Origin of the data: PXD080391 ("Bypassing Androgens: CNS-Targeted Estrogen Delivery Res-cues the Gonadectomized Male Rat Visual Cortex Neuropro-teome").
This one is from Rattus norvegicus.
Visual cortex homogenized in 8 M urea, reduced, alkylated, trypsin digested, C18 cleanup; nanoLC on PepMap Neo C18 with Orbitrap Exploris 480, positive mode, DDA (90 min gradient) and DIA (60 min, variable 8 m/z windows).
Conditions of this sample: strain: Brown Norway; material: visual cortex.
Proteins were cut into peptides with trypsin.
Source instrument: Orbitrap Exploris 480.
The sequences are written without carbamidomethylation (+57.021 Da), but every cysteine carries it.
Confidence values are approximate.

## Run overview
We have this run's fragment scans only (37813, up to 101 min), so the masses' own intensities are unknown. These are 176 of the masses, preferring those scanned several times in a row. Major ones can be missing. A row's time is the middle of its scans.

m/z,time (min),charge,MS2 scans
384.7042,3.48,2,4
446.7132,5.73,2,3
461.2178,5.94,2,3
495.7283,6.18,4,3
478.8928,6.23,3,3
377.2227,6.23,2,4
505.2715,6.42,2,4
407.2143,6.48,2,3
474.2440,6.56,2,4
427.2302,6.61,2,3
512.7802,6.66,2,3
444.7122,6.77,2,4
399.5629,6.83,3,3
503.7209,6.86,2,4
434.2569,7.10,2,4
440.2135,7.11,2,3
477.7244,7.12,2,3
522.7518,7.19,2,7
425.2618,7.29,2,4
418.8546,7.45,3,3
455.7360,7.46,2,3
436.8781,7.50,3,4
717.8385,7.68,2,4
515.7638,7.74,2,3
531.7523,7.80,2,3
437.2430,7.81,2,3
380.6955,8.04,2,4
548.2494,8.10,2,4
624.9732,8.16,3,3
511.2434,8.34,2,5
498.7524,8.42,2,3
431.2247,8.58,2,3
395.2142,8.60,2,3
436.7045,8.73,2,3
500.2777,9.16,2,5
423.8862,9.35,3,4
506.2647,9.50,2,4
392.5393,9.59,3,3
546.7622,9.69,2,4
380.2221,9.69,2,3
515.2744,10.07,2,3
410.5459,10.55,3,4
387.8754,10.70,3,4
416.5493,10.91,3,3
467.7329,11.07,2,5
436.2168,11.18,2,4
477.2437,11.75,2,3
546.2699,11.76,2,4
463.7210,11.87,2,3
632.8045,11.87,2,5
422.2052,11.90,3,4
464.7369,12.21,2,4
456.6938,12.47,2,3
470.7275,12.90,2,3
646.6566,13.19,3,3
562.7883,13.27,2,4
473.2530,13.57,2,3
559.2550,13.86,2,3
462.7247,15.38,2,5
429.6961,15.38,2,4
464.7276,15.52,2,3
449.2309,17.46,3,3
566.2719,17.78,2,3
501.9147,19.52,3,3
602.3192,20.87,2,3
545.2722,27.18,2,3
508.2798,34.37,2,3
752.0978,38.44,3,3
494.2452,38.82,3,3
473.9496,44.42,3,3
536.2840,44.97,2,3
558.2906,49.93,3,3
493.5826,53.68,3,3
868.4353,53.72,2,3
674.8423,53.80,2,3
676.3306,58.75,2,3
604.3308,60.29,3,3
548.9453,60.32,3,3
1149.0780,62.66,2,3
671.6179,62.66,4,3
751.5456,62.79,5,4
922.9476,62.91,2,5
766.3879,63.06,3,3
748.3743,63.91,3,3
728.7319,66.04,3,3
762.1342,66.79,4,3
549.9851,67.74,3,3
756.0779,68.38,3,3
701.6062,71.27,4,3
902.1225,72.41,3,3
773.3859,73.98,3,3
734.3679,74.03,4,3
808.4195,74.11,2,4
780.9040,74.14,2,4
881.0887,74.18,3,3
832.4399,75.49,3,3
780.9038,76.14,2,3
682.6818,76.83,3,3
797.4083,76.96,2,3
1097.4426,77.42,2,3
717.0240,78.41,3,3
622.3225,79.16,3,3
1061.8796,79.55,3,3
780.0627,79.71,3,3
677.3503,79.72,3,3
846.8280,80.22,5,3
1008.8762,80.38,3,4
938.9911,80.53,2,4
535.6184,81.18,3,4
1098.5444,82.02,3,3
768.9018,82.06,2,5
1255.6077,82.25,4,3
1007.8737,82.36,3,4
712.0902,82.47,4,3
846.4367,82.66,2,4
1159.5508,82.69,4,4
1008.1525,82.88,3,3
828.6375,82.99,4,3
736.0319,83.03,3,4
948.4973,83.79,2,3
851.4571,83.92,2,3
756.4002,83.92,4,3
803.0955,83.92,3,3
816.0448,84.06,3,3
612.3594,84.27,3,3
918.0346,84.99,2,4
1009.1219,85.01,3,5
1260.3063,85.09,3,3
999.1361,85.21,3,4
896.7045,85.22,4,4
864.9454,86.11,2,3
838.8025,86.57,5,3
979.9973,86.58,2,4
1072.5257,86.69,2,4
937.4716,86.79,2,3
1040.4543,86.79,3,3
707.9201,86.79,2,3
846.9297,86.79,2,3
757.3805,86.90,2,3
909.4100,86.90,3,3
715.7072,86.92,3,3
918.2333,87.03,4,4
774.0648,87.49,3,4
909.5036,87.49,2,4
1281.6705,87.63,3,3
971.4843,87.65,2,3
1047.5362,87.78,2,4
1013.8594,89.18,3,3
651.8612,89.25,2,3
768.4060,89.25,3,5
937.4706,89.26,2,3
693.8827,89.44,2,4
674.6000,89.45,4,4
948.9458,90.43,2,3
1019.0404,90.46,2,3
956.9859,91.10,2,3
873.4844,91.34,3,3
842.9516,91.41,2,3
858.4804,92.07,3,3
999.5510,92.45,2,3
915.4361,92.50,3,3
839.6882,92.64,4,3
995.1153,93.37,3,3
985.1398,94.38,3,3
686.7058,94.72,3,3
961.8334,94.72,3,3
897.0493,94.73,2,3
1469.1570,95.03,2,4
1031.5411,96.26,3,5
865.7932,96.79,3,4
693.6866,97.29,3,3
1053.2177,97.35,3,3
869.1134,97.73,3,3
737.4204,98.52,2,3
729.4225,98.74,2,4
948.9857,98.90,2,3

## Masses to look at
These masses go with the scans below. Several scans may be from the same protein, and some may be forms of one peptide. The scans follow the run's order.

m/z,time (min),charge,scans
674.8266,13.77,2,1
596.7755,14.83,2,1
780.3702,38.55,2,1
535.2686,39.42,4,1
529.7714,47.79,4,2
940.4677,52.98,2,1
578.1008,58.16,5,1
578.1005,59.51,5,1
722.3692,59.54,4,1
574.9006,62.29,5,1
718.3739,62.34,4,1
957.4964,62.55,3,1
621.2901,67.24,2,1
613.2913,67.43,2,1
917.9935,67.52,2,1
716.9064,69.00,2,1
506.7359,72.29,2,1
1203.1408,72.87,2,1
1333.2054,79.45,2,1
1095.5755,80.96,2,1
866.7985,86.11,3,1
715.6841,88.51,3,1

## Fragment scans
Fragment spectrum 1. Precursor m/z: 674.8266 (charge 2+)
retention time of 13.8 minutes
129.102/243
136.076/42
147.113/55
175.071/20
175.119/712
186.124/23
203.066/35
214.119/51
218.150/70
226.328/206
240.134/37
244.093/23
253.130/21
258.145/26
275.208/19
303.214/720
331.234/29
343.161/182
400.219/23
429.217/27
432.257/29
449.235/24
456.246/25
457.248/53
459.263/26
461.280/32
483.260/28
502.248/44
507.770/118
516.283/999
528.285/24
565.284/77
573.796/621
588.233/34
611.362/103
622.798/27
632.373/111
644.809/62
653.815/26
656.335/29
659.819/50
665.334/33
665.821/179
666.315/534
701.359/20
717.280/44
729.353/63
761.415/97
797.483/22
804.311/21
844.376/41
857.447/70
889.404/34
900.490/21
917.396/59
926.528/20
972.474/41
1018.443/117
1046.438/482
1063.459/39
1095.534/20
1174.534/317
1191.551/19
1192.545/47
Sequence: SDDNRESLEKR (confidence 0.99)
From: UMP-CMP kinase (Cmpk1, Q4KM73)
Interpreted peaks:
129.102/243 ?
136.076/42 ?
147.113/55 ?
175.071/20 a2
175.119/712 y1
186.124/23 ?
203.066/35 b2
214.119/51 ?
218.150/70 ?
226.328/206 ?
240.134/37 internal EK-H2O
244.093/23 ?
253.130/21 ?
258.145/26 internal EK
275.208/19 ?
303.214/720 y2
331.234/29 ?
343.161/182 ?
400.219/23 ?
429.217/27 ?
432.257/29 y3
449.235/24 ?
456.246/25 ?
457.248/53 ?
459.263/26 y7²⁺
461.280/32 ?
483.260/28 ?
502.248/44 ?
507.770/118 y8-NH3²⁺
516.283/999 y8²⁺
528.285/24 ?
565.284/77 y9-NH3²⁺
573.796/621 y9²⁺
588.233/34 b5
611.362/103 ?
622.798/27 y10-NH3²⁺
632.373/111 y5
644.809/62 ?
653.815/26 ?
656.335/29 ?
659.819/50 ?
665.334/33 ?
665.821/179 prec-H2O²⁺
666.315/534 prec-NH3²⁺
701.359/20 ?
717.280/44 b6
729.353/63 ?
761.415/97 y6
797.483/22 ?
804.311/21 b7
844.376/41 ?
857.447/70 ?
889.404/34 a8
900.490/21 y7-NH3
917.396/59 b8
926.528/20 ?
972.474/41 ?
1018.443/117 a9
1046.438/482 b9
1063.459/39 ?
1095.534/20 ?
1174.534/317 b10
1191.551/19 ?
1192.545/47 ?

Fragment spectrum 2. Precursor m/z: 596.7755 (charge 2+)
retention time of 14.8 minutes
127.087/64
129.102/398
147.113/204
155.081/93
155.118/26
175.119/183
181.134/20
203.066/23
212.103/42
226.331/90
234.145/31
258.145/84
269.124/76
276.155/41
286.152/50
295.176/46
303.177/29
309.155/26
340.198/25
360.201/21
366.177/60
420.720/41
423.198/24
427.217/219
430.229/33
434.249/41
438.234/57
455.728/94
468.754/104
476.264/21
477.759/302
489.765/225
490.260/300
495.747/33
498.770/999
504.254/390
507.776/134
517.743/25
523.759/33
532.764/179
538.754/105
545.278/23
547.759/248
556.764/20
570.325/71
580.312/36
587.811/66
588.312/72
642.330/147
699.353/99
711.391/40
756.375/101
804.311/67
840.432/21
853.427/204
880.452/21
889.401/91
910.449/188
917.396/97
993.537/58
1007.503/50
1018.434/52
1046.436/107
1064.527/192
Relative to scan 1, this peptide measures about 156.10 Da lighter. Recurring here: that scan's b2, b7, b8 and b9. Shifted by that mass, divided by the ion's charge: scan 1's y2 to 147.113 (y1 here), y3 to 276.155 (y2 here), y8²⁺ to 438.234 (y7²⁺ here), y9²⁺ to 495.747 (y8²⁺ here).
Sequence: SDDNRESLEK (confidence 0.90)
From: UMP-CMP kinase (Cmpk1, Q4KM73)
Interpreted peaks:
127.087/64 ?
129.102/398 y1-H2O
147.113/204 y1
155.081/93 ?
155.118/26 ?
175.119/183 ?
181.134/20 ?
203.066/23 b2
212.103/42 ?
226.331/90 ?
234.145/31 ?
258.145/84 y2-H2O
269.124/76 ?
276.155/41 y2
286.152/50 ?
295.176/46 ?
303.177/29 ?
309.155/26 ?
340.198/25 ?
360.201/21 ?
366.177/60 ?
420.720/41 ?
423.198/24 ?
427.217/219 ?
430.229/33 ?
434.249/41 ?
438.234/57 y7²⁺
455.728/94 ?
468.754/104 ?
476.264/21 ?
477.759/302 ?
489.765/225 ?
490.260/300 ?
495.747/33 y8²⁺
498.770/999 ?
504.254/390 ?
507.776/134 ?
517.743/25 ?
523.759/33 ?
532.764/179 ?
538.754/105 ?
545.278/23 ?
547.759/248 ?
556.764/20 ?
570.325/71 ?
580.312/36 ?
587.811/66 ?
588.312/72 ?
642.330/147 ?
699.353/99 ?
711.391/40 ?
756.375/101 ?
804.311/67 b7
840.432/21 ?
853.427/204 ?
880.452/21 ?
889.401/91 a8
910.449/188 ?
917.396/97 b8
993.537/58 ?
1007.503/50 ?
1018.434/52 ?
1046.436/107 b9
1064.527/192 ?
Another precursor seems to contribute: KGPGPGGPGGAGGAR (2+, m/z 596.81): y1 175.119, y3 303.177, b4 340.198, y4 360.201, y7 545.278, y8 642.330, y9 699.353, y10 756.375, y11 853.427, y12 910.449, y13 1007.503, y14 1064.527

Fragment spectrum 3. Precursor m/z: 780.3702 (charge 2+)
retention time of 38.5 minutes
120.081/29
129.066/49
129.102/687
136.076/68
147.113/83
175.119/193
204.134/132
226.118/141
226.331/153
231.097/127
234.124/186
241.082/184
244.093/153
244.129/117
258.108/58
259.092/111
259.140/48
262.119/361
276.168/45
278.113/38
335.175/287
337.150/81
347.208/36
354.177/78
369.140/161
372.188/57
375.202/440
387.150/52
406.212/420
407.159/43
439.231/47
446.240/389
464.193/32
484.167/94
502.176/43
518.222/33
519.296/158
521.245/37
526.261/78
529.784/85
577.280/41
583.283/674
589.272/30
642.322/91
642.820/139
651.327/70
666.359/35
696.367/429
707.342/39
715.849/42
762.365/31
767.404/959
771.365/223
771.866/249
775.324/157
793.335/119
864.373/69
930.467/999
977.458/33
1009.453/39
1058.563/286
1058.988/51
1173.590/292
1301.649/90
Sequence: EEQDKYAIGSYTR (confidence 0.99)
From: Acetyl-CoA acetyltransferase, mitochondrial (Acat1, P17764)
Interpreted peaks:
120.081/29 ?
129.066/49 ?
129.102/687 ?
136.076/68 immonium Y
147.113/83 ?
175.119/193 y1
204.134/132 ?
226.118/141 ?
226.331/153 ?
231.097/127 a2
234.124/186 ?
241.082/184 b2-H2O
244.093/153 internal QD
244.129/117 internal DK
258.108/58 internal EQ
259.092/111 b2
259.140/48 y2-NH3
262.119/361 ?
276.168/45 y2
278.113/38 ?
335.175/287 ?
337.150/81 ?
347.208/36 ?
354.177/78 ?
369.140/161 b3-H2O
372.188/57 internal QDK
375.202/440 y7-H2O²⁺
387.150/52 b3
406.212/420 ?
407.159/43 ?
439.231/47 y3
446.240/389 ?
464.193/32 ?
484.167/94 b4-H2O
502.176/43 b4
518.222/33 ?
519.296/158 ?
521.245/37 ?
526.261/78 y4
529.784/85 y9²⁺
577.280/41 ?
583.283/674 y5
589.272/30 ?
642.322/91 y11-H2O²⁺
642.820/139 y11-NH3²⁺
651.327/70 y11²⁺
666.359/35 ?
696.367/429 y6
707.342/39 y12-NH3²⁺
715.849/42 y12²⁺
762.365/31 ?
767.404/959 y7
771.365/223 prec-H2O²⁺
771.866/249 prec-H2O²⁺ isotope
775.324/157 b6-H2O
793.335/119 b6
864.373/69 b7
930.467/999 y8
977.458/33 b8
1009.453/39 ?
1058.563/286 y9
1058.988/51 ?
1173.590/292 y10
1301.649/90 y11

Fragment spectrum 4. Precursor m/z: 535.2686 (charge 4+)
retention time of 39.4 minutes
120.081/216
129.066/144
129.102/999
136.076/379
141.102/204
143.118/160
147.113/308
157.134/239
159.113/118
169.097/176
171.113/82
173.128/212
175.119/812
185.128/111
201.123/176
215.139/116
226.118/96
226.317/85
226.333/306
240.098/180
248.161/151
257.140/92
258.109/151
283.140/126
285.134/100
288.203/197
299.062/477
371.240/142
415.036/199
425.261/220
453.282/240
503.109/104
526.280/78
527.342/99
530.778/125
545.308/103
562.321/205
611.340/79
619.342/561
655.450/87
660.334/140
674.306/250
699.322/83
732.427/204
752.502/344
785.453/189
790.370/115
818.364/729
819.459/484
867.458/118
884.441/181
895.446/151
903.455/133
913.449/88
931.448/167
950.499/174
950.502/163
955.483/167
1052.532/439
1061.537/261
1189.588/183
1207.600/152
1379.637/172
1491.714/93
Sequence: TVRDSDSGLEQMSIGHHIR (confidence 0.90)
From: Myeloid leukemia factor 2 (Mlf2, A0ABK0LWT5)
Interpreted peaks:
120.081/216 ?
129.066/144 ?
129.102/999 ?
136.076/379 ?
141.102/204 ?
143.118/160 ?
147.113/308 ?
157.134/239 ?
159.113/118 ?
169.097/176 ?
171.113/82 ?
173.128/212 a2
175.119/812 y1
185.128/111 ?
201.123/176 b2
215.139/116 ?
226.118/96 ?
226.317/85 ?
226.333/306 ?
240.098/180 ?
248.161/151 ?
257.140/92 ?
258.109/151 ?
283.140/126 ?
285.134/100 ?
288.203/197 y2
299.062/477 ?
371.240/142 ?
415.036/199 ?
425.261/220 y3
453.282/240 ?
503.109/104 ?
526.280/78 ?
527.342/99 ?
530.778/125 y9-H2O²⁺
545.308/103 ?
562.321/205 y4
611.340/79 ?
619.342/561 y5
655.450/87 ?
660.334/140 ?
674.306/250 b6
699.322/83 ?
732.427/204 y6
752.502/344 ?
785.453/189 ?
790.370/115 a8
818.364/729 b8
819.459/484 y7
867.458/118 ?
884.441/181 ?
895.446/151 ?
903.455/133 a9
913.449/88 ?
931.448/167 b9
950.499/174 y8
950.502/163 ?
955.483/167 ?
1052.532/439 ?
1061.537/261 y9-NH3
1189.588/183 y10-H2O
1207.600/152 y10
1379.637/172 ?
1491.714/93 ?

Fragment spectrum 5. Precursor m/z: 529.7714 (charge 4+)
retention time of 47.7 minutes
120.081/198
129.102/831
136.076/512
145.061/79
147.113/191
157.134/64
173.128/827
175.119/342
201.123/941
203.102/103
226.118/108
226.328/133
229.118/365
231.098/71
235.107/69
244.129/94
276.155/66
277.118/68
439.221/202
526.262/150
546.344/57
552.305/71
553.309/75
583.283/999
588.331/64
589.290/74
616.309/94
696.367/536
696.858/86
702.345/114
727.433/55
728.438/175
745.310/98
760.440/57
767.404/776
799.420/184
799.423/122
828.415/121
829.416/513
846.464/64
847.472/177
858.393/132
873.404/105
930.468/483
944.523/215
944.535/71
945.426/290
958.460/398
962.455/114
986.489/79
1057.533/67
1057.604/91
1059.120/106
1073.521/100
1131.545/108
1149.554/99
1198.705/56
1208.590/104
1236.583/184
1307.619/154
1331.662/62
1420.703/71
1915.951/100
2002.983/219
Relative to scan 3, the neutral mass is about 556.33 Da heavier. The peaks in common include scan 3's y1, y4, y5, y6, y7 and y8. Moved by the same mass: scan 3's b7 to 1420.703 (b12 here).
Sequence: LSISREEQDKYAIGSYTR (confidence 0.99)
From: Acetyl-CoA acetyltransferase, mitochondrial (Acat1, P17764)
Interpreted peaks:
120.081/198 ?
129.102/831 ?
136.076/512 immonium Y
145.061/79 internal GS
147.113/191 ?
157.134/64 ?
173.128/827 a2
175.119/342 y1
201.123/941 b2
203.102/103 ?
226.118/108 ?
226.328/133 ?
229.118/365 ?
231.098/71 ?
235.107/69 internal YA
244.129/94 internal DK
276.155/66 ?
277.118/68 ?
439.221/202 ?
526.262/150 y4
546.344/57 ?
552.305/71 ?
553.309/75 ?
583.283/999 y5
588.331/64 ?
589.290/74 ?
616.309/94 ?
696.367/536 y6
696.858/86 ?
702.345/114 b12-NH3²⁺
727.433/55 ?
728.438/175 ?
745.310/98 ?
760.440/57 ?
767.404/776 y7
799.420/184 ?
799.423/122 ?
828.415/121 ?
829.416/513 ?
846.464/64 ?
847.472/177 ?
858.393/132 ?
873.404/105 ?
930.468/483 y8
944.523/215 ?
944.535/71 ?
945.426/290 ?
958.460/398 ?
962.455/114 ?
986.489/79 ?
1057.533/67 ?
1057.604/91 ?
1059.120/106 ?
1073.521/100 ?
1131.545/108 ?
1149.554/99 ?
1198.705/56 ?
1208.590/104 ?
1236.583/184 ?
1307.619/154 ?
1331.662/62 b11-H2O
1420.703/71 b12
1915.951/100 y16
2002.983/219 y17

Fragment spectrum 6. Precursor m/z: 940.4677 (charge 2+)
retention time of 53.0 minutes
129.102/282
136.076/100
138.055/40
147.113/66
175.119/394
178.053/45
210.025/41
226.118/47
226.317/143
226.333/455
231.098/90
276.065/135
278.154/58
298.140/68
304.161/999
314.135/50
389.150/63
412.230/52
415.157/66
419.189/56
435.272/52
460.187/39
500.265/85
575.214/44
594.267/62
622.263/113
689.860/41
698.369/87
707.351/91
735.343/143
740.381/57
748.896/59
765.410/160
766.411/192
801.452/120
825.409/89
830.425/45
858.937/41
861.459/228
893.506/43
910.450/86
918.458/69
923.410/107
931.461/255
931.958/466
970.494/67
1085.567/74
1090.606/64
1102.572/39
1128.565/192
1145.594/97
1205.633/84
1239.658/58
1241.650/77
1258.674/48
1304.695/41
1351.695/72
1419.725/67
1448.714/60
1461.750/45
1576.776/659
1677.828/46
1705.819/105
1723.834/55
Sequence: YGYTHLSAGELLRDER (confidence 0.99)
From: UMP-CMP kinase (Cmpk1, Q4KM73)
Interpreted peaks:
129.102/282 ?
136.076/100 immonium Y
138.055/40 ?
147.113/66 ?
175.119/394 y1
178.053/45 ?
210.025/41 ?
226.118/47 ?
226.317/143 ?
226.333/455 ?
231.098/90 ?
276.065/135 ?
278.154/58 ?
298.140/68 ?
304.161/999 y2
314.135/50 ?
389.150/63 ?
412.230/52 ?
415.157/66 ?
419.189/56 y3
435.272/52 ?
460.187/39 ?
500.265/85 ?
575.214/44 ?
594.267/62 a5
622.263/113 b5
689.860/41 y12-NH3²⁺
698.369/87 y12²⁺
707.351/91 a6
735.343/143 b6
740.381/57 y13-NH3²⁺
748.896/59 y13²⁺
765.410/160 ?
766.411/192 ?
801.452/120 y6
825.409/89 ?
830.425/45 y14²⁺
858.937/41 y15²⁺
861.459/228 ?
893.506/43 ?
910.450/86 ?
918.458/69 ?
923.410/107 ?
931.461/255 prec-H2O²⁺
931.958/466 prec-NH3²⁺
970.494/67 y8-NH3
1085.567/74 ?
1090.606/64 ?
1102.572/39 ?
1128.565/192 y10-NH3
1145.594/97 y10
1205.633/84 ?
1239.658/58 ?
1241.650/77 y11-NH3
1258.674/48 y11
1304.695/41 ?
1351.695/72 ?
1419.725/67 ?
1448.714/60 ?
1461.750/45 b13
1576.776/659 b14
1677.828/46 a15
1705.819/105 b15
1723.834/55 ?

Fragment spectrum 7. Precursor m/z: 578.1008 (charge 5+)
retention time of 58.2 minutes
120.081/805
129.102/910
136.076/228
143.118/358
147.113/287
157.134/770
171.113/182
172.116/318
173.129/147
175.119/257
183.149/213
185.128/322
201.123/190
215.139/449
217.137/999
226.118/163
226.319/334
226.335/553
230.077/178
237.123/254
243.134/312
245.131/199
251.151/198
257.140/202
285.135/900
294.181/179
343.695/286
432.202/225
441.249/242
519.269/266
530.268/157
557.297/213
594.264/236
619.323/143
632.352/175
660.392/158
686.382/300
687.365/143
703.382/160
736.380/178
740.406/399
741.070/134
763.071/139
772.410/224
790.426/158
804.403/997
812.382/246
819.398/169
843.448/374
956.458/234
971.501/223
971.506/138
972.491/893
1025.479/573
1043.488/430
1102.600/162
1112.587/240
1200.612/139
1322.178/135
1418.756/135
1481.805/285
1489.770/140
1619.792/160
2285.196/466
Sequence: MLEIDPQKVNVHGGAVSLGHPIGM[Oxidation]SGAR (confidence 0.90)
From: Acetyl-CoA acetyltransferase, mitochondrial (Acat1, P17764)
Interpreted peaks:
120.081/805 ?
129.102/910 ?
136.076/228 ?
143.118/358 ?
147.113/287 ?
157.134/770 ?
171.113/182 ?
172.116/318 ?
173.129/147 ?
175.119/257 y1
183.149/213 ?
185.128/322 ?
201.123/190 ?
215.139/449 ?
217.137/999 a2
226.118/163 ?
226.319/334 ?
226.335/553 ?
230.077/178 ?
237.123/254 ?
243.134/312 ?
245.131/199 b2
251.151/198 ?
257.140/202 ?
285.135/900 ?
294.181/179 ?
343.695/286 ?
432.202/225 ?
441.249/242 ?
519.269/266 b9-NH3²⁺
530.268/157 y6-CH4SO
557.297/213 ?
594.264/236 y6
619.323/143 ?
632.352/175 ?
660.392/158 ?
686.382/300 ?
687.365/143 y21³⁺
703.382/160 ?
736.380/178 ?
740.406/399 y8-CH4SO
741.070/134 ?
763.071/139 ?
772.410/224 ?
790.426/158 ?
804.403/997 y8
812.382/246 ?
819.398/169 ?
843.448/374 ?
956.458/234 ?
971.501/223 ?
971.506/138 ?
972.491/893 ?
1025.479/573 ?
1043.488/430 ?
1102.600/162 ?
1112.587/240 ?
1200.612/139 y24²⁺
1322.178/135 ?
1418.756/135 y16-CH4SO
1481.805/285 ?
1489.770/140 ?
1619.792/160 y17
2285.196/466 y23

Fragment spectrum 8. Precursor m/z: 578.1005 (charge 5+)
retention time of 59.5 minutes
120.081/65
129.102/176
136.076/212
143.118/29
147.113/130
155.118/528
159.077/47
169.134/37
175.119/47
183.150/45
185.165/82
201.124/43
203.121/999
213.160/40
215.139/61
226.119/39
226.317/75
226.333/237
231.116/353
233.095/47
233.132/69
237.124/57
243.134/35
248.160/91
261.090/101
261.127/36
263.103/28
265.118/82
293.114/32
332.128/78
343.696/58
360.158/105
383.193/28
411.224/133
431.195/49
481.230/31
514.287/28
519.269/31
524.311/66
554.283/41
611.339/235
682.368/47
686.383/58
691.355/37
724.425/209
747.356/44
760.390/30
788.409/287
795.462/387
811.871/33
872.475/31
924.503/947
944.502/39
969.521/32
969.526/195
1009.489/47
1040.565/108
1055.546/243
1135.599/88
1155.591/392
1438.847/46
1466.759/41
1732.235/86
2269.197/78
Sequence: M[Oxidation]LEIDPQKVNVHGGAVSLGHPIGMSGAR (confidence 0.60)
From: Acetyl-CoA acetyltransferase, mitochondrial (Acat1, P17764), if the peptide is right
Interpreted peaks:
120.081/65 ?
129.102/176 ?
136.076/212 ?
143.118/29 ?
147.113/130 ?
155.118/528 ?
159.077/47 ?
169.134/37 ?
175.119/47 y1
183.150/45 ?
185.165/82 ?
201.124/43 ?
203.121/999 ?
213.160/40 ?
215.139/61 ?
226.119/39 ?
226.317/75 ?
226.333/237 ?
231.116/353 ?
233.095/47 ?
233.132/69 a2
237.124/57 ?
243.134/35 ?
248.160/91 ?
261.090/101 ?
261.127/36 b2
263.103/28 ?
265.118/82 ?
293.114/32 ?
332.128/78 ?
343.696/58 ?
360.158/105 ?
383.193/28 ?
411.224/133 ?
431.195/49 ?
481.230/31 ?
514.287/28 ?
519.269/31 ?
524.311/66 ?
554.283/41 b5-CH4SO
611.339/235 ?
682.368/47 ?
686.383/58 ?
691.355/37 y7
724.425/209 ?
747.356/44 ?
760.390/30 ?
788.409/287 y8
795.462/387 ?
811.871/33 ?
872.475/31 ?
924.503/947 ?
944.502/39 ?
969.521/32 ?
969.526/195 ?
1009.489/47 ?
1040.565/108 ?
1055.546/243 ?
1135.599/88 ?
1155.591/392 ?
1438.847/46 ?
1466.759/41 y16
1732.235/86 ?
2269.197/78 y23

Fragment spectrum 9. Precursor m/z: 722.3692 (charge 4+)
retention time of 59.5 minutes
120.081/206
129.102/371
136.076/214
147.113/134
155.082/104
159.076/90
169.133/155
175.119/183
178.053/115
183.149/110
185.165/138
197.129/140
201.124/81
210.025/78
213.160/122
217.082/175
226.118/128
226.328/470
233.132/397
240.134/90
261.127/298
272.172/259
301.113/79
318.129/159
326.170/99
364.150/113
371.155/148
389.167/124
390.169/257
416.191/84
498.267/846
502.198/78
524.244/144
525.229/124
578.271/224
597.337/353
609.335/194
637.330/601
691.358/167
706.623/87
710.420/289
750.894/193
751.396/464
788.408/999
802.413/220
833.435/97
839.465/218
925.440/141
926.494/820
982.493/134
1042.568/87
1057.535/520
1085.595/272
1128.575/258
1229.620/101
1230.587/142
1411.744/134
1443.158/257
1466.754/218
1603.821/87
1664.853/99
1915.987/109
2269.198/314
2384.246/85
Sequence: M[Oxidation]LEIDPQKVNVHGGAVSLGHPIGMSGAR (confidence 0.90)
From: Acetyl-CoA acetyltransferase, mitochondrial (Acat1, P17764)
Interpreted peaks:
120.081/206 ?
129.102/371 ?
136.076/214 ?
147.113/134 ?
155.082/104 ?
159.076/90 ?
169.133/155 ?
175.119/183 y1
178.053/115 ?
183.149/110 ?
185.165/138 ?
197.129/140 b2-CH4SO
201.124/81 ?
210.025/78 ?
213.160/122 ?
217.082/175 ?
226.118/128 ?
226.328/470 ?
233.132/397 a2
240.134/90 ?
261.127/298 b2
272.172/259 ?
301.113/79 ?
318.129/159 ?
326.170/99 b3-CH4SO
364.150/113 ?
371.155/148 ?
389.167/124 ?
390.169/257 b3
416.191/84 ?
498.267/846 ?
502.198/78 ?
524.244/144 ?
525.229/124 ?
578.271/224 y6
597.337/353 ?
609.335/194 ?
637.330/601 ?
691.358/167 y7
706.623/87 ?
710.420/289 ?
750.894/193 ?
751.396/464 ?
788.408/999 y8
802.413/220 y17²⁺
833.435/97 ?
839.465/218 ?
925.440/141 ?
926.494/820 ?
982.493/134 y10
1042.568/87 ?
1057.535/520 ?
1085.595/272 ?
1128.575/258 ?
1229.620/101 ?
1230.587/142 ?
1411.744/134 ?
1443.158/257 ?
1466.754/218 y16
1603.821/87 y17
1664.853/99 ?
1915.987/109 y20
2269.198/314 y23
2384.246/85 y24

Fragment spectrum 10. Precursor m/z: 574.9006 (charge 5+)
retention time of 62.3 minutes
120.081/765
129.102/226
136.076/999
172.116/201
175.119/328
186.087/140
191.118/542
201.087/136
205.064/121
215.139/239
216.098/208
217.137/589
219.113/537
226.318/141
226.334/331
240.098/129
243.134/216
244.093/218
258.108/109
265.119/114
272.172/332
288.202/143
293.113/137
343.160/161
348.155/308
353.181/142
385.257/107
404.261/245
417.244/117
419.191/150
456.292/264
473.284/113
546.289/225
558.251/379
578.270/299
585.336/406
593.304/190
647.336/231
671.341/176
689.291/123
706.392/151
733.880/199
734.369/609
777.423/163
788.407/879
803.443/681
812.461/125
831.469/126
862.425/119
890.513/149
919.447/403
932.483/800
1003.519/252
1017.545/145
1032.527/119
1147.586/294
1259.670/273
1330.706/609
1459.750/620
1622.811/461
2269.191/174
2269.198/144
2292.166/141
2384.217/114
Compared with scan 9, this peptide measures about 15.98 Da lighter. Shared peaks include that scan's y1, y6, y8, y23 and y24.
Sequence: MLEIDPQKVNVHGGAVSLGHPIGMSGAR (confidence 0.60)
From: Acetyl-CoA acetyltransferase, mitochondrial (Acat1, P17764), if the peptide is right
Interpreted peaks:
120.081/765 ?
129.102/226 ?
136.076/999 ?
172.116/201 ?
175.119/328 y1
186.087/140 ?
191.118/542 ?
201.087/136 ?
205.064/121 ?
215.139/239 ?
216.098/208 ?
217.137/589 a2
219.113/537 ?
226.318/141 ?
226.334/331 ?
240.098/129 ?
243.134/216 ?
244.093/218 ?
258.108/109 ?
265.119/114 ?
272.172/332 ?
288.202/143 ?
293.113/137 ?
343.160/161 ?
348.155/308 ?
353.181/142 ?
385.257/107 ?
404.261/245 ?
417.244/117 ?
419.191/150 ?
456.292/264 ?
473.284/113 ?
546.289/225 ?
558.251/379 ?
578.270/299 y6
585.336/406 ?
593.304/190 ?
647.336/231 ?
671.341/176 ?
689.291/123 ?
706.392/151 ?
733.880/199 y16²⁺
734.369/609 ?
777.423/163 ?
788.407/879 y8
803.443/681 ?
812.461/125 ?
831.469/126 ?
862.425/119 ?
890.513/149 ?
919.447/403 ?
932.483/800 ?
1003.519/252 ?
1017.545/145 ?
1032.527/119 ?
1147.586/294 ?
1259.670/273 ?
1330.706/609 ?
1459.750/620 ?
1622.811/461 ?
2269.191/174 ?
2269.198/144 y23
2292.166/141 ?
2384.217/114 y24
Another precursor seems to contribute: NEVNTMLGQSTEELR (3+, m/z 574.28): b2 244.093, y2 288.202, b3 343.160, y3 417.244, y4 546.289, b5 558.251, y5 647.336, b6 689.291, y6 734.369, y7 862.425, y8 919.447, y9 1032.527

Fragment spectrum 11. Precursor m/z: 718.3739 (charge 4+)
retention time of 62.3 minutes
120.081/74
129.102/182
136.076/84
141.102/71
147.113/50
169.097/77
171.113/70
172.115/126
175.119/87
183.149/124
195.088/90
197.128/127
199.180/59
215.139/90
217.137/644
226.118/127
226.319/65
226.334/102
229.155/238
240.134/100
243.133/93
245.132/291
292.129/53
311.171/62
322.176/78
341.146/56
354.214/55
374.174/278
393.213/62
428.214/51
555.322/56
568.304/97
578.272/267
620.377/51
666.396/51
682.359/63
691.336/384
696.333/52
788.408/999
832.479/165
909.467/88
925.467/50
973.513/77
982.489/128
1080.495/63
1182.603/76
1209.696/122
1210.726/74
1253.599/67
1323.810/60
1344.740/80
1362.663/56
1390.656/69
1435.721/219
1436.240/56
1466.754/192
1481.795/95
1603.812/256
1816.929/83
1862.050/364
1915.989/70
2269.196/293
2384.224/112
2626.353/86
Relative to scan 9, the neutral mass is about 15.98 Da lighter. Recurring here: that scan's y6, y8, y10, y16, y17, y20, y23 and y24.
Sequence: MLEIDPQKVNVHGGAVSLGHPIGMSGAR (confidence 0.99)
From: Acetyl-CoA acetyltransferase, mitochondrial (Acat1, P17764)
Interpreted peaks:
120.081/74 ?
129.102/182 ?
136.076/84 ?
141.102/71 ?
147.113/50 ?
169.097/77 ?
171.113/70 internal AV
172.115/126 ?
175.119/87 y1
183.149/124 ?
195.088/90 internal HG
197.128/127 ?
199.180/59 ?
215.139/90 internal LE-CO
217.137/644 a2
226.118/127 internal PQ
226.319/65 ?
226.334/102 ?
229.155/238 ?
240.134/100 ?
243.133/93 internal LE
245.132/291 b2
292.129/53 ?
311.171/62 ?
322.176/78 ?
341.146/56 internal DPQ
354.214/55 internal PQK
374.174/278 b3
393.213/62 ?
428.214/51 ?
555.322/56 ?
568.304/97 ?
578.272/267 y6
620.377/51 ?
666.396/51 internal PQKVNV
682.359/63 ?
691.336/384 ?
696.333/52 ?
788.408/999 y8
832.479/165 ?
909.467/88 ?
925.467/50 y9
973.513/77 b19²⁺
982.489/128 y10
1080.495/63 ?
1182.603/76 y12
1209.696/122 ?
1210.726/74 ?
1253.599/67 ?
1323.810/60 ?
1344.740/80 ?
1362.663/56 ?
1390.656/69 ?
1435.721/219 ?
1436.240/56 ?
1466.754/192 y16
1481.795/95 ?
1603.812/256 y17
1816.929/83 y19
1862.050/364 ?
1915.989/70 y20
2269.196/293 y23
2384.224/112 y24
2626.353/86 y26

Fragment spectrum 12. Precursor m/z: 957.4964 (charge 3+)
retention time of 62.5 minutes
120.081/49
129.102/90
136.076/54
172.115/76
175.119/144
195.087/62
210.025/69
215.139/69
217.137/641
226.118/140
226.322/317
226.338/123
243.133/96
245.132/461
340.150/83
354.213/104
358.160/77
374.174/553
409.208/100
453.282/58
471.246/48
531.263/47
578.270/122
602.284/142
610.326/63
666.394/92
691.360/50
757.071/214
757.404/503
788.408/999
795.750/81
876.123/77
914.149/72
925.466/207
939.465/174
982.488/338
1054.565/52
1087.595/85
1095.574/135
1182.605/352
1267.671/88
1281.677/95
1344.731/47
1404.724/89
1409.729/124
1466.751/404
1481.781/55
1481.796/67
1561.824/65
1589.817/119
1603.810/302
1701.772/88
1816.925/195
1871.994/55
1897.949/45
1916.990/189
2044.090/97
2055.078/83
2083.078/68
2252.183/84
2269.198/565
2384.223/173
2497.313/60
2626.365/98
Same neutral mass as scan 11, at another charge and at about the same time. Recurring here: scan 11's y10, y12, y16, y17, y19, y23, y24 and y26.
Sequence: MLEIDPQKVNVHGGAVSLGHPIGMSGAR (confidence 0.99)
From: Acetyl-CoA acetyltransferase, mitochondrial (Acat1, P17764)
Interpreted peaks:
120.081/49 ?
129.102/90 ?
136.076/54 ?
172.115/76 ?
175.119/144 y1
195.087/62 internal HG
210.025/69 ?
215.139/69 internal LE-CO
217.137/641 a2
226.118/140 internal PQ
226.322/317 ?
226.338/123 ?
243.133/96 internal LE
245.132/461 b2
340.150/83 internal EID-H2O
354.213/104 internal PQK
358.160/77 internal EID
374.174/553 b3
409.208/100 ?
453.282/58 internal PQKV
471.246/48 internal LEID
531.263/47 ?
578.270/122 y6
602.284/142 b5
610.326/63 ?
666.394/92 internal PQKVNV
691.360/50 y7
757.071/214 ?
757.404/503 ?
788.408/999 y8
795.750/81 ?
876.123/77 y26³⁺
914.149/72 ?
925.466/207 y9
939.465/174 ?
982.488/338 y10
1054.565/52 b9
1087.595/85 ?
1095.574/135 y11
1182.605/352 y12
1267.671/88 b11
1281.677/95 y13
1344.731/47 ?
1404.724/89 b12
1409.729/124 y15
1466.751/404 y16
1481.781/55 ?
1481.796/67 ?
1561.824/65 a15
1589.817/119 b15
1603.810/302 y17
1701.772/88 ?
1816.925/195 y19
1871.994/55 ?
1897.949/45 ?
1916.990/189 ?
2044.090/97 y21
2055.078/83 a20
2083.078/68 b20
2252.183/84 y23-NH3
2269.198/565 y23
2384.223/173 y24
2497.313/60 y25
2626.365/98 y26

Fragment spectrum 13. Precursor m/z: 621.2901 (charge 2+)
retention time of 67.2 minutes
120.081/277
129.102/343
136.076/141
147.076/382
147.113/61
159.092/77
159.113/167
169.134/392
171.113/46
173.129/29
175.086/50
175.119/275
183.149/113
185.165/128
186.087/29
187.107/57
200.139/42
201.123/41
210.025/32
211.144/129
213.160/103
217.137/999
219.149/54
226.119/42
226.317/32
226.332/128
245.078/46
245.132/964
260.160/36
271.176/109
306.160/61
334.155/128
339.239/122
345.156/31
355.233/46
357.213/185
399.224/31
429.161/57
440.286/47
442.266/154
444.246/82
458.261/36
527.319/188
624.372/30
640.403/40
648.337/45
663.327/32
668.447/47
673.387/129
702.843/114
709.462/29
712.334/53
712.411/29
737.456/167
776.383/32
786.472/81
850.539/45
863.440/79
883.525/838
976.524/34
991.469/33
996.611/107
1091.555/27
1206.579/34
Sequence: SVDEVFGDVM[Oxidation]K (confidence 0.90)
From: UMP-CMP kinase (Cmpk1, Q4KM73)
Interpreted peaks:
120.081/277 immonium F
129.102/343 y1-H2O
136.076/141 ?
147.076/382 ?
147.113/61 y1
159.092/77 ?
159.113/167 a2
169.134/392 ?
171.113/46 ?
173.129/29 ?
175.086/50 ?
175.119/275 ?
183.149/113 ?
185.165/128 ?
186.087/29 ?
187.107/57 b2
200.139/42 ?
201.123/41 ?
210.025/32 ?
211.144/129 ?
213.160/103 ?
217.137/999 ?
219.149/54 ?
226.119/42 ?
226.317/32 ?
226.332/128 ?
245.078/46 ?
245.132/964 ?
260.160/36 ?
271.176/109 ?
306.160/61 ?
334.155/128 ?
339.239/122 ?
345.156/31 ?
355.233/46 ?
357.213/185 ?
399.224/31 ?
429.161/57 ?
440.286/47 ?
442.266/154 ?
444.246/82 ?
458.261/36 ?
527.319/188 ?
624.372/30 ?
640.403/40 ?
648.337/45 y6-CH4SO
663.327/32 ?
668.447/47 ?
673.387/129 ?
702.843/114 ?
709.462/29 ?
712.334/53 y6
712.411/29 ?
737.456/167 ?
776.383/32 ?
786.472/81 ?
850.539/45 ?
863.440/79 ?
883.525/838 ?
976.524/34 ?
991.469/33 y9-CH4SO
996.611/107 ?
1091.555/27 ?
1206.579/34 ?
Another precursor seems to contribute: IMIPLKTSPLQ (2+, m/z 620.87): y1 147.076, b2 245.132, y2 260.160, y3 357.213, y4 444.246, y6 673.387, y7 786.472, y8 883.525, y9 996.611

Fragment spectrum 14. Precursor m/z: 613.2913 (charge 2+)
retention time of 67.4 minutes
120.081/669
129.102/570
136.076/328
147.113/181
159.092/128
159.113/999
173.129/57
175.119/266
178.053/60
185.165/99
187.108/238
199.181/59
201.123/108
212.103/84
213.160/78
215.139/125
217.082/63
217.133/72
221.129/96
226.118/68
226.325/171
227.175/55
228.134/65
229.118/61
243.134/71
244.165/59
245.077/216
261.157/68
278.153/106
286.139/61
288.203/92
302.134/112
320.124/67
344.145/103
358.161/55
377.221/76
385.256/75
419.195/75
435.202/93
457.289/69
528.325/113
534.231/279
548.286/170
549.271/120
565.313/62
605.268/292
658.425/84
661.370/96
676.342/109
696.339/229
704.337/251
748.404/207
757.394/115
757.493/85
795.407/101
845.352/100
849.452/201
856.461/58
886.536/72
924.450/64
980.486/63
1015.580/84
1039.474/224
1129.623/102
Compared with scan 13, this peptide measures about 16.00 Da lighter. Shared peaks include that scan's b2 and y1. Shifted by that mass: that scan's y6 to 696.339.
Sequence: SVDEVFGDVMK (confidence 0.99)
From: UMP-CMP kinase (Cmpk1, Q4KM73)
Interpreted peaks:
120.081/669 immonium F
129.102/570 y1-H2O
136.076/328 ?
147.113/181 y1
159.092/128 ?
159.113/999 a2
173.129/57 ?
175.119/266 ?
178.053/60 ?
185.165/99 ?
187.108/238 b2
199.181/59 ?
201.123/108 ?
212.103/84 ?
213.160/78 ?
215.139/125 ?
217.082/63 ?
217.133/72 ?
221.129/96 ?
226.118/68 ?
226.325/171 ?
227.175/55 ?
228.134/65 ?
229.118/61 ?
243.134/71 ?
244.165/59 ?
245.077/216 ?
261.157/68 ?
278.153/106 y2
286.139/61 ?
288.203/92 ?
302.134/112 b3
320.124/67 internal FGD
344.145/103 internal VDE
358.161/55 ?
377.221/76 y3
385.256/75 ?
419.195/75 internal VFGD
435.202/93 ?
457.289/69 ?
528.325/113 ?
534.231/279 ?
548.286/170 ?
549.271/120 y5
565.313/62 ?
605.268/292 ?
658.425/84 ?
661.370/96 ?
676.342/109 ?
696.339/229 y6
704.337/251 ?
748.404/207 ?
757.394/115 ?
757.493/85 ?
795.407/101 y7
845.352/100 ?
849.452/201 ?
856.461/58 ?
886.536/72 ?
924.450/64 y8
980.486/63 ?
1015.580/84 ?
1039.474/224 y9
1129.623/102 ?

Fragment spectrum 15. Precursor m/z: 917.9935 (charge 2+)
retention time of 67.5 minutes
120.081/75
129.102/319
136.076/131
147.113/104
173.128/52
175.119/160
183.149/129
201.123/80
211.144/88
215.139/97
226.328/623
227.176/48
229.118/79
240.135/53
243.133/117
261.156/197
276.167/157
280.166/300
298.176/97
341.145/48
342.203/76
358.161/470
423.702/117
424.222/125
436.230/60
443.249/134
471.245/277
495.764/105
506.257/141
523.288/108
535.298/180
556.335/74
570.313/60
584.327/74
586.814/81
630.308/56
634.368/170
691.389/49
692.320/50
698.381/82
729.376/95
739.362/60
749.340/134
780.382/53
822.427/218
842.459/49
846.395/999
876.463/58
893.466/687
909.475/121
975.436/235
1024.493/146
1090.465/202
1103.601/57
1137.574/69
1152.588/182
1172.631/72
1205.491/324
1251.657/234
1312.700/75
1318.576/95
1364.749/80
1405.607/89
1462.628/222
Sequence: LEDLIVKDGLTDVYNK (confidence 0.99)
From: Acetyl-CoA acetyltransferase, mitochondrial (Acat1, P17764)
Interpreted peaks:
120.081/75 ?
129.102/319 y1-H2O
136.076/131 immonium Y
147.113/104 y1
173.128/52 ?
175.119/160 ?
183.149/129 ?
201.123/80 ?
211.144/88 ?
215.139/97 a2
226.328/623 ?
227.176/48 ?
229.118/79 ?
240.135/53 ?
243.133/117 b2
261.156/197 y2
276.167/157 ?
280.166/300 ?
298.176/97 ?
341.145/48 ?
342.203/76 internal DLI
358.161/470 b3
423.702/117 ?
424.222/125 y3
436.230/60 ?
443.249/134 a4
471.245/277 b4
495.764/105 ?
506.257/141 y4-NH3
523.288/108 y4
535.298/180 ?
556.335/74 a5
570.313/60 ?
584.327/74 b5
586.814/81 ?
630.308/56 ?
634.368/170 ?
691.389/49 ?
692.320/50 ?
698.381/82 ?
729.376/95 ?
739.362/60 y6
749.340/134 ?
780.382/53 ?
822.427/218 ?
842.459/49 ?
846.395/999 ?
876.463/58 ?
893.466/687 ?
909.475/121 y8
975.436/235 ?
1024.493/146 y9
1090.465/202 ?
1103.601/57 ?
1137.574/69 ?
1152.588/182 y10
1172.631/72 ?
1205.491/324 ?
1251.657/234 y11
1312.700/75 b12
1318.576/95 ?
1364.749/80 y12
1405.607/89 ?
1462.628/222 ?

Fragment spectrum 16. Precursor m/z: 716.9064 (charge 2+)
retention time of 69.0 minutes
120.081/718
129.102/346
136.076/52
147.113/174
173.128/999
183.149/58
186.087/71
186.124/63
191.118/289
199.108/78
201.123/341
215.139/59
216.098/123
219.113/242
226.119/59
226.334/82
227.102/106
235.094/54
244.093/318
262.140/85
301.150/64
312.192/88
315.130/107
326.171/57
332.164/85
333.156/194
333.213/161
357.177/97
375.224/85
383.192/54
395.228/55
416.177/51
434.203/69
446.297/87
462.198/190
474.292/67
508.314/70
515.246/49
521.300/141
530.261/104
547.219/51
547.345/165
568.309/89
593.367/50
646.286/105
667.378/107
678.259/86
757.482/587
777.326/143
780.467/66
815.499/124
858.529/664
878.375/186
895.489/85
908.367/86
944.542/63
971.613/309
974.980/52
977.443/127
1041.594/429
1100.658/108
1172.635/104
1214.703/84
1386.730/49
Sequence: FANEITPITISVK (confidence 0.99)
From: Acetyl-CoA acetyltransferase, mitochondrial (Acat1, P17764)
Interpreted peaks:
120.081/718 immonium F
129.102/346 y1-H2O
136.076/52 ?
147.113/174 y1
173.128/999 ?
183.149/58 ?
186.087/71 ?
186.124/63 ?
191.118/289 a2
199.108/78 ?
201.123/341 ?
215.139/59 ?
216.098/123 ?
219.113/242 b2
226.119/59 ?
226.334/82 ?
227.102/106 ?
235.094/54 ?
244.093/318 ?
262.140/85 ?
301.150/64 ?
312.192/88 internal ITP
315.130/107 internal ANE
326.171/57 ?
332.164/85 ?
333.156/194 b3
333.213/161 y3
357.177/97 internal NEI
375.224/85 ?
383.192/54 ?
395.228/55 ?
416.177/51 ?
434.203/69 a4
446.297/87 y4
462.198/190 b4
474.292/67 ?
508.314/70 ?
515.246/49 ?
521.300/141 ?
530.261/104 ?
547.219/51 ?
547.345/165 y5
568.309/89 ?
593.367/50 ?
646.286/105 ?
667.378/107 ?
678.259/86 ?
757.482/587 y7
777.326/143 ?
780.467/66 ?
815.499/124 ?
858.529/664 y8
878.375/186 ?
895.489/85 ?
908.367/86 ?
944.542/63 ?
971.613/309 y9
974.980/52 ?
977.443/127 ?
1041.594/429 ?
1100.658/108 y10
1172.635/104 ?
1214.703/84 y11
1386.730/49 ?
Another precursor seems to contribute: SIMMDGKDVMPEVNKVLDK (3+, m/z 717.03): b2 201.123, y2 262.140, b3 332.164, y3 375.224, y4 474.292, y7 815.499, b8 878.375, y8 944.542, b9 977.443, y9 1041.594, y10 1172.635, y12 1386.730

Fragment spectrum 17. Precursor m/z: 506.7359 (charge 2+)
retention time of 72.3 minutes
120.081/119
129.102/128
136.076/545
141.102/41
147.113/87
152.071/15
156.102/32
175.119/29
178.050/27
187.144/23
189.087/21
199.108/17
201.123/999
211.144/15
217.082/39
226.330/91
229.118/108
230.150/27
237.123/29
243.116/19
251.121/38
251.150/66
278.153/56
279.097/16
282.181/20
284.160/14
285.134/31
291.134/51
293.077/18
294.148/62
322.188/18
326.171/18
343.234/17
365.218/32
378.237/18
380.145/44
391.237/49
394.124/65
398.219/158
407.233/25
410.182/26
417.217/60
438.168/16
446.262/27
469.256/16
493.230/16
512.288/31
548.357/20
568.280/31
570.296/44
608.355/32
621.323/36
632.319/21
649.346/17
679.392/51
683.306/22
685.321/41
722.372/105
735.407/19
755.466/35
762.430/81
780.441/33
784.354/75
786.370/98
Sequence: DITYEPM[Oxidation]K (confidence 0.98)
From: Potassium channel tetramerization domain containing 19 (Kctd19, F1LYX1)
Interpreted peaks:
120.081/119 ?
129.102/128 y1-H2O
136.076/545 immonium Y
141.102/41 ?
147.113/87 y1
152.071/15 ?
156.102/32 ?
175.119/29 ?
178.050/27 ?
187.144/23 ?
189.087/21 ?
199.108/17 ?
201.123/999 a2
211.144/15 ?
217.082/39 ?
226.330/91 ?
229.118/108 b2
230.150/27 y2-CH4SO
237.123/29 ?
243.116/19 ?
251.121/38 ?
251.150/66 ?
278.153/56 ?
279.097/16 ?
282.181/20 ?
284.160/14 ?
285.134/31 ?
291.134/51 ?
293.077/18 ?
294.148/62 y2
322.188/18 ?
326.171/18 ?
343.234/17 ?
365.218/32 ?
378.237/18 ?
380.145/44 ?
391.237/49 ?
394.124/65 ?
398.219/158 ?
407.233/25 ?
410.182/26 ?
417.217/60 ?
438.168/16 ?
446.262/27 ?
469.256/16 ?
493.230/16 b4
512.288/31 ?
548.357/20 ?
568.280/31 ?
570.296/44 ?
608.355/32 ?
621.323/36 ?
632.319/21 ?
649.346/17 ?
679.392/51 ?
683.306/22 y5
685.321/41 ?
722.372/105 ?
735.407/19 ?
755.466/35 ?
762.430/81 ?
780.441/33 ?
784.354/75 y6
786.370/98 ?

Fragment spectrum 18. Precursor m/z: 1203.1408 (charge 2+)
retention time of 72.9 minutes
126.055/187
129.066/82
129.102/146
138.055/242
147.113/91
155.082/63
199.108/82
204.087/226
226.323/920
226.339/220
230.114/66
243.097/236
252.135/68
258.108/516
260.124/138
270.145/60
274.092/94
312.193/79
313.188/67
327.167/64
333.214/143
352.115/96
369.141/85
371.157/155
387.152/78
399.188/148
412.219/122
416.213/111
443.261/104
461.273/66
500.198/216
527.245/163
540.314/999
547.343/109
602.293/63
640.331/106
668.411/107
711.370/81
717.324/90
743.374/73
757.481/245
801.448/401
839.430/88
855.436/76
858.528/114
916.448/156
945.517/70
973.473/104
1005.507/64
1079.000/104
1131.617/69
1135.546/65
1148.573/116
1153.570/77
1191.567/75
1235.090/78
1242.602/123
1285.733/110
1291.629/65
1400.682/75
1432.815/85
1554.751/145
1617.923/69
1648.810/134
Relative to scan 16, this peptide measures about 972.47 Da heavier. The peaks in common include that scan's y1, y3, y5, y7 and y8. Shifted by that mass: that scan's b2 to 1191.567 (b11 here).
Sequence: SKEAWDAGKFANEITPITISVK (confidence 0.99)
From: Acetyl-CoA acetyltransferase, mitochondrial (Acat1, P17764)
Interpreted peaks:
126.055/187 ?
129.066/82 ?
129.102/146 y1-H2O
138.055/242 ?
147.113/91 y1
155.082/63 ?
199.108/82 b2-NH3
204.087/226 ?
226.323/920 ?
226.339/220 ?
230.114/66 ?
243.097/236 ?
252.135/68 ?
258.108/516 ?
260.124/138 ?
270.145/60 ?
274.092/94 ?
312.193/79 ?
313.188/67 ?
327.167/64 b3-H2O
333.214/143 y3
352.115/96 ?
369.141/85 ?
371.157/155 ?
387.152/78 ?
399.188/148 b4-NH3
412.219/122 ?
416.213/111 b4
443.261/104 ?
461.273/66 ?
500.198/216 ?
527.245/163 ?
540.314/999 ?
547.343/109 y5
602.293/63 b5
640.331/106 ?
668.411/107 ?
711.370/81 ?
717.324/90 b6
743.374/73 ?
757.481/245 y7
801.448/401 ?
839.430/88 ?
855.436/76 ?
858.528/114 y8
916.448/156 ?
945.517/70 ?
973.473/104 b9
1005.507/64 ?
1079.000/104 ?
1131.617/69 ?
1135.546/65 ?
1148.573/116 ?
1153.570/77 ?
1191.567/75 b11
1235.090/78 ?
1242.602/123 ?
1285.733/110 y12
1291.629/65 ?
1400.682/75 ?
1432.815/85 y13
1554.751/145 ?
1617.923/69 y15
1648.810/134 b15

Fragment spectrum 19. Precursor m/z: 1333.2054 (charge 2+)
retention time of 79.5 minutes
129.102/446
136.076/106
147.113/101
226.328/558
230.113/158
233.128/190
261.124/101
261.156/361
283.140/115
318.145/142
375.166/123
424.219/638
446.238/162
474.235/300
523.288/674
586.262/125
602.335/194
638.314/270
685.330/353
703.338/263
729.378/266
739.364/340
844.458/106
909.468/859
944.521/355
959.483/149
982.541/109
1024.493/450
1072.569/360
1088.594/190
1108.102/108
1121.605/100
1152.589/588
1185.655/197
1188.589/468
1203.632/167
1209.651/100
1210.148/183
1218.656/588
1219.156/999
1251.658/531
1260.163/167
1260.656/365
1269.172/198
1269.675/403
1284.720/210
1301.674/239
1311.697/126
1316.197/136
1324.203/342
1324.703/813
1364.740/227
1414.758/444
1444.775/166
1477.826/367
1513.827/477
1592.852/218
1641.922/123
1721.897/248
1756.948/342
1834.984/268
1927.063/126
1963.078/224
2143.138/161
Compared with scan 15, the neutral mass is about 830.42 Da heavier. Recurring here: scan 15's y3, y4, y6, y8, y9, y10, y11 and y12. Shifted by that mass: that scan's b3 to 1188.589 (b12 here), b4 to 1301.674 (b13 here), b5 to 1414.758 (b14 here), b12 to 2143.138 (b21 here).
Sequence: GATPYGGVKLEDLIVKDGLTDVYNK (confidence 0.99)
From: Acetyl-CoA acetyltransferase, mitochondrial (Acat1, P17764)
Interpreted peaks:
129.102/446 y1-H2O
136.076/106 immonium Y
147.113/101 y1
226.328/558 ?
230.113/158 b3
233.128/190 internal PY-CO
261.124/101 internal PY
261.156/361 y2
283.140/115 ?
318.145/142 internal PYG
375.166/123 internal PYGG
424.219/638 y3
446.238/162 ?
474.235/300 internal PYGGV
523.288/674 y4
586.262/125 b7-H2O
602.335/194 ?
638.314/270 y5
685.330/353 b8-H2O
703.338/263 b8
729.378/266 ?
739.364/340 y6
844.458/106 ?
909.468/859 y8
944.521/355 b10
959.483/149 ?
982.541/109 ?
1024.493/450 y9
1072.569/360 ?
1088.594/190 y20²⁺
1108.102/108 ?
1121.605/100 b22²⁺
1152.589/588 y10
1185.655/197 ?
1188.589/468 b12
1203.632/167 ?
1209.651/100 y22-H2O²⁺
1210.148/183 y22-NH3²⁺
1218.656/588 y22²⁺
1219.156/999 y22²⁺ isotope
1251.658/531 y11
1260.163/167 b24²⁺
1260.656/365 y23-NH3²⁺
1269.172/198 y23²⁺
1269.675/403 y23²⁺ isotope
1284.720/210 ?
1301.674/239 b13
1311.697/126 ?
1316.197/136 ?
1324.203/342 prec-H2O²⁺
1324.703/813 prec-NH3²⁺
1364.740/227 y12
1414.758/444 b14
1444.775/166 ?
1477.826/367 y13
1513.827/477 b15
1592.852/218 y14
1641.922/123 b16
1721.897/248 y15
1756.948/342 b17
1834.984/268 y16
1927.063/126 b19
1963.078/224 y17
2143.138/161 b21

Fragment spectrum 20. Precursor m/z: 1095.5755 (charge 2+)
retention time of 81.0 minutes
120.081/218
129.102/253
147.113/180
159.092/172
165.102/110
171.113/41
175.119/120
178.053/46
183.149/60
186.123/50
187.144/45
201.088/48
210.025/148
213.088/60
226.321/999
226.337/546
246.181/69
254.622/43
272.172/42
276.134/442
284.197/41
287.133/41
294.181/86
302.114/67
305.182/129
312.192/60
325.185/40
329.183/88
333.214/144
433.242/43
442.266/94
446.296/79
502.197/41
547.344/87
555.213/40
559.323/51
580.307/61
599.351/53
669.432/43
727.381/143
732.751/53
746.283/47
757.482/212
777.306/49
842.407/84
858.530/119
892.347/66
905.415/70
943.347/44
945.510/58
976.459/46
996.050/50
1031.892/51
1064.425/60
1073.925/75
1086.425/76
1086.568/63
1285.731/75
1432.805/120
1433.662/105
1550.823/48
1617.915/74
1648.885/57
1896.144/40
Against scan 18, the neutral mass is about 215.13 Da lighter. The peaks in common include scan 18's y1, y3, y5, y7, y8, y12, y13 and y15. Shifted by that mass: scan 18's b4 to 201.088 (b2 here), b6 to 502.197 (b4 here), b11 to 976.459 (b9 here), b15 to 1433.662 (b13 here).
Sequence: EAWDAGKFANEITPITISVK (confidence 0.99)
From: Acetyl-CoA acetyltransferase, mitochondrial (Acat1, P17764)
Interpreted peaks:
120.081/218 immonium F
129.102/253 y1-H2O
147.113/180 y1
159.092/172 immonium W
165.102/110 ?
171.113/41 ?
175.119/120 ?
178.053/46 ?
183.149/60 ?
186.123/50 ?
187.144/45 ?
201.088/48 b2
210.025/148 ?
213.088/60 ?
226.321/999 ?
226.337/546 ?
246.181/69 y2
254.622/43 ?
272.172/42 ?
276.134/442 ?
284.197/41 ?
287.133/41 ?
294.181/86 internal ITP-H2O
302.114/67 ?
305.182/129 ?
312.192/60 internal ITP
325.185/40 ?
329.183/88 ?
333.214/144 y3
433.242/43 ?
442.266/94 ?
446.296/79 y4
502.197/41 b4
547.344/87 y5
555.213/40 b5-H2O
559.323/51 ?
580.307/61 ?
599.351/53 ?
669.432/43 ?
727.381/143 ?
732.751/53 ?
746.283/47 ?
757.482/212 y7
777.306/49 ?
842.407/84 ?
858.530/119 y8
892.347/66 ?
905.415/70 b8
943.347/44 ?
945.510/58 ?
976.459/46 b9
996.050/50 ?
1031.892/51 ?
1064.425/60 ?
1073.925/75 ?
1086.425/76 ?
1086.568/63 prec-H2O²⁺
1285.731/75 y12
1432.805/120 y13
1433.662/105 b13
1550.823/48 ?
1617.915/74 y15
1648.885/57 ?
1896.144/40 ?

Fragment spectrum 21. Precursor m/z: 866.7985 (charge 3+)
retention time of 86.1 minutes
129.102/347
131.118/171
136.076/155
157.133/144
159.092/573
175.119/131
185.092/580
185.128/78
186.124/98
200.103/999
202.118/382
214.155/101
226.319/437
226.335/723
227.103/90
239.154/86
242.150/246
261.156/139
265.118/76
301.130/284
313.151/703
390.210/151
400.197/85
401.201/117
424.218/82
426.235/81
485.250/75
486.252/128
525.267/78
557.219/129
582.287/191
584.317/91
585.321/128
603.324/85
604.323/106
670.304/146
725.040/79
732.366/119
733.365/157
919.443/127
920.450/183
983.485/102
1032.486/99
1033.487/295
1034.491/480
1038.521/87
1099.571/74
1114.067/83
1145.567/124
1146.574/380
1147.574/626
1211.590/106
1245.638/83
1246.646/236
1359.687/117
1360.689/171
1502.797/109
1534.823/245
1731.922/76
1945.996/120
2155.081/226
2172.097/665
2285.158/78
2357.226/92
Sequence: IQTYLESTKPIIDLYEEMGKVK (confidence 0.60)
From: UMP-CMP kinase (Cmpk1, Q4KM73), if the peptide is right
Interpreted peaks:
129.102/347 y1-H2O
131.118/171 ?
136.076/155 immonium Y
157.133/144 ?
159.092/573 ?
175.119/131 ?
185.092/580 ?
185.128/78 ?
186.124/98 ?
200.103/999 ?
202.118/382 ?
214.155/101 a2
226.319/437 ?
226.335/723 ?
227.103/90 ?
239.154/86 ?
242.150/246 b2
261.156/139 ?
265.118/76 ?
301.130/284 ?
313.151/703 ?
390.210/151 ?
400.197/85 ?
401.201/117 ?
424.218/82 ?
426.235/81 ?
485.250/75 ?
486.252/128 ?
525.267/78 ?
557.219/129 ?
582.287/191 ?
584.317/91 ?
585.321/128 ?
603.324/85 ?
604.323/106 ?
670.304/146 ?
725.040/79 ?
732.366/119 ?
733.365/157 ?
919.443/127 b8-NH3
920.450/183 ?
983.485/102 y8
1032.486/99 ?
1033.487/295 ?
1034.491/480 ?
1038.521/87 ?
1099.571/74 ?
1114.067/83 ?
1145.567/124 ?
1146.574/380 ?
1147.574/626 ?
1211.590/106 y10
1245.638/83 ?
1246.646/236 ?
1359.687/117 ?
1360.689/171 ?
1502.797/109 b13
1534.823/245 y13
1731.922/76 ?
1945.996/120 ?
2155.081/226 ?
2172.097/665 ?
2285.158/78 ?
2357.226/92 y20

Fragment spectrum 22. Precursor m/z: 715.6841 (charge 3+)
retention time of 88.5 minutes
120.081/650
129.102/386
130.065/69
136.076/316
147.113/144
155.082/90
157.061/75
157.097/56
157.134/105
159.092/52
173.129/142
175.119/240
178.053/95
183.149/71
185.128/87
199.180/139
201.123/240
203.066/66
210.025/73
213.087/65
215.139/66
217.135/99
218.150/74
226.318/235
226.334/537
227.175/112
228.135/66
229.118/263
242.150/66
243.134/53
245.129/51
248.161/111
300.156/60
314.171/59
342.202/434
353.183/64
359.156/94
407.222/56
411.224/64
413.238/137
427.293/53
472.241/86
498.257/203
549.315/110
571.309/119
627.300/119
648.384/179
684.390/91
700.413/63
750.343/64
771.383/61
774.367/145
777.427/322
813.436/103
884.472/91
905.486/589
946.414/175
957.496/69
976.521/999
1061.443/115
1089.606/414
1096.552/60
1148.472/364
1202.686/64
Sequence: VTEQLIEAISNGDFESYTK with an M+1 precursor (confidence 0.90)
From: Calcium/calmodulin-dependent protein kinase type II subunit alpha (Camk2a, P11275)
Interpreted peaks:
120.081/650 immonium F
129.102/386 y1-H2O
130.065/69 ?
136.076/316 immonium Y
147.113/144 y1
155.082/90 ?
157.061/75 ?
157.097/56 ?
157.134/105 ?
159.092/52 ?
173.129/142 a2
175.119/240 ?
178.053/95 ?
183.149/71 ?
185.128/87 ?
199.180/139 ?
201.123/240 b2
203.066/66 ?
210.025/73 ?
213.087/65 ?
215.139/66 ?
217.135/99 ?
218.150/74 ?
226.318/235 ?
226.334/537 ?
227.175/112 ?
228.135/66 ?
229.118/263 ?
242.150/66 ?
243.134/53 ?
245.129/51 ?
248.161/111 y2
300.156/60 ?
314.171/59 internal IEA
342.202/434 ?
353.183/64 ?
359.156/94 internal TEQ
407.222/56 ?
411.224/64 y3
413.238/137 ?
427.293/53 ?
472.241/86 internal TEQL
498.257/203 y4
549.315/110 ?
571.309/119 b5
627.300/119 y5
648.384/179 ?
684.390/91 b6
700.413/63 ?
750.343/64 ?
771.383/61 ?
774.367/145 y6
777.427/322 ?
813.436/103 b7
884.472/91 b8
905.486/589 ?
946.414/175 y8
957.496/69 ?
976.521/999 ?
1061.443/115 ?
1089.606/414 ?
1096.552/60 ?
1148.472/364 ?
1202.686/64 ?

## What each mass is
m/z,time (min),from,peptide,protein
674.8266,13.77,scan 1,SDDNRESLEKR,Cmpk1
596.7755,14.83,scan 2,SDDNRESLEK,Cmpk1
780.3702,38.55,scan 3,EEQDKYAIGSYTR,Acat1
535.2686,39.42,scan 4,TVRDSDSGLEQMSIGHHIR,Mlf2
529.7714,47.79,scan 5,LSISREEQDKYAIGSYTR,Acat1
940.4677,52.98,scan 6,YGYTHLSAGELLRDER,Cmpk1
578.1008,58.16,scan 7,MLEIDPQKVNVHGGAVSLGHPIGM[Oxidation]SGAR,Acat1
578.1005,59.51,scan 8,M[Oxidation]LEIDPQKVNVHGGAVSLGHPIGMSGAR (uncertain),"Acat1, if the peptide is right"
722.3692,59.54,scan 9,M[Oxidation]LEIDPQKVNVHGGAVSLGHPIGMSGAR,Acat1
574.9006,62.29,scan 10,MLEIDPQKVNVHGGAVSLGHPIGMSGAR (uncertain),"Acat1, if the peptide is right"
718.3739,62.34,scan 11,MLEIDPQKVNVHGGAVSLGHPIGMSGAR,Acat1
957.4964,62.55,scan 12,MLEIDPQKVNVHGGAVSLGHPIGMSGAR,Acat1
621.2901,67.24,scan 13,SVDEVFGDVM[Oxidation]K,Cmpk1
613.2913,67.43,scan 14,SVDEVFGDVMK,Cmpk1
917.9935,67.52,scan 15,LEDLIVKDGLTDVYNK,Acat1
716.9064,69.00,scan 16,FANEITPITISVK,Acat1
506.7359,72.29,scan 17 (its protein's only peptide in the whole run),DITYEPM[Oxidation]K,Kctd19 (rests on one peptide)
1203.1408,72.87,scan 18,SKEAWDAGKFANEITPITISVK,Acat1
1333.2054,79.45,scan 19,GATPYGGVKLEDLIVKDGLTDVYNK,Acat1
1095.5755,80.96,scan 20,EAWDAGKFANEITPITISVK,Acat1
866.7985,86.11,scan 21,IQTYLESTKPIIDLYEEMGKVK (uncertain),"Cmpk1, if the peptide is right"
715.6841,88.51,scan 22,VTEQLIEAISNGDFESYTK with an M+1 precursor,Camk2a

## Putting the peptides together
- Scans 1, 2, 6, 13 and 14: 4 peptides of UMP-CMP kinase (Cmpk1, Q4KM73). These scans cover residues 27-42, 141-151 and 180-190 of its 196 residues. Scan 21 may belong here too.
- Scans 3, 5, 7, 9, 11, 12, 15, 16, 18, 19 and 20: 8 peptides of Acetyl-CoA acetyltransferase, mitochondrial (Acat1, P17764). These scans cover residues 163-187, 201-240 and 363-390 of its 424 residues. Scans 8 and 10 may belong here too.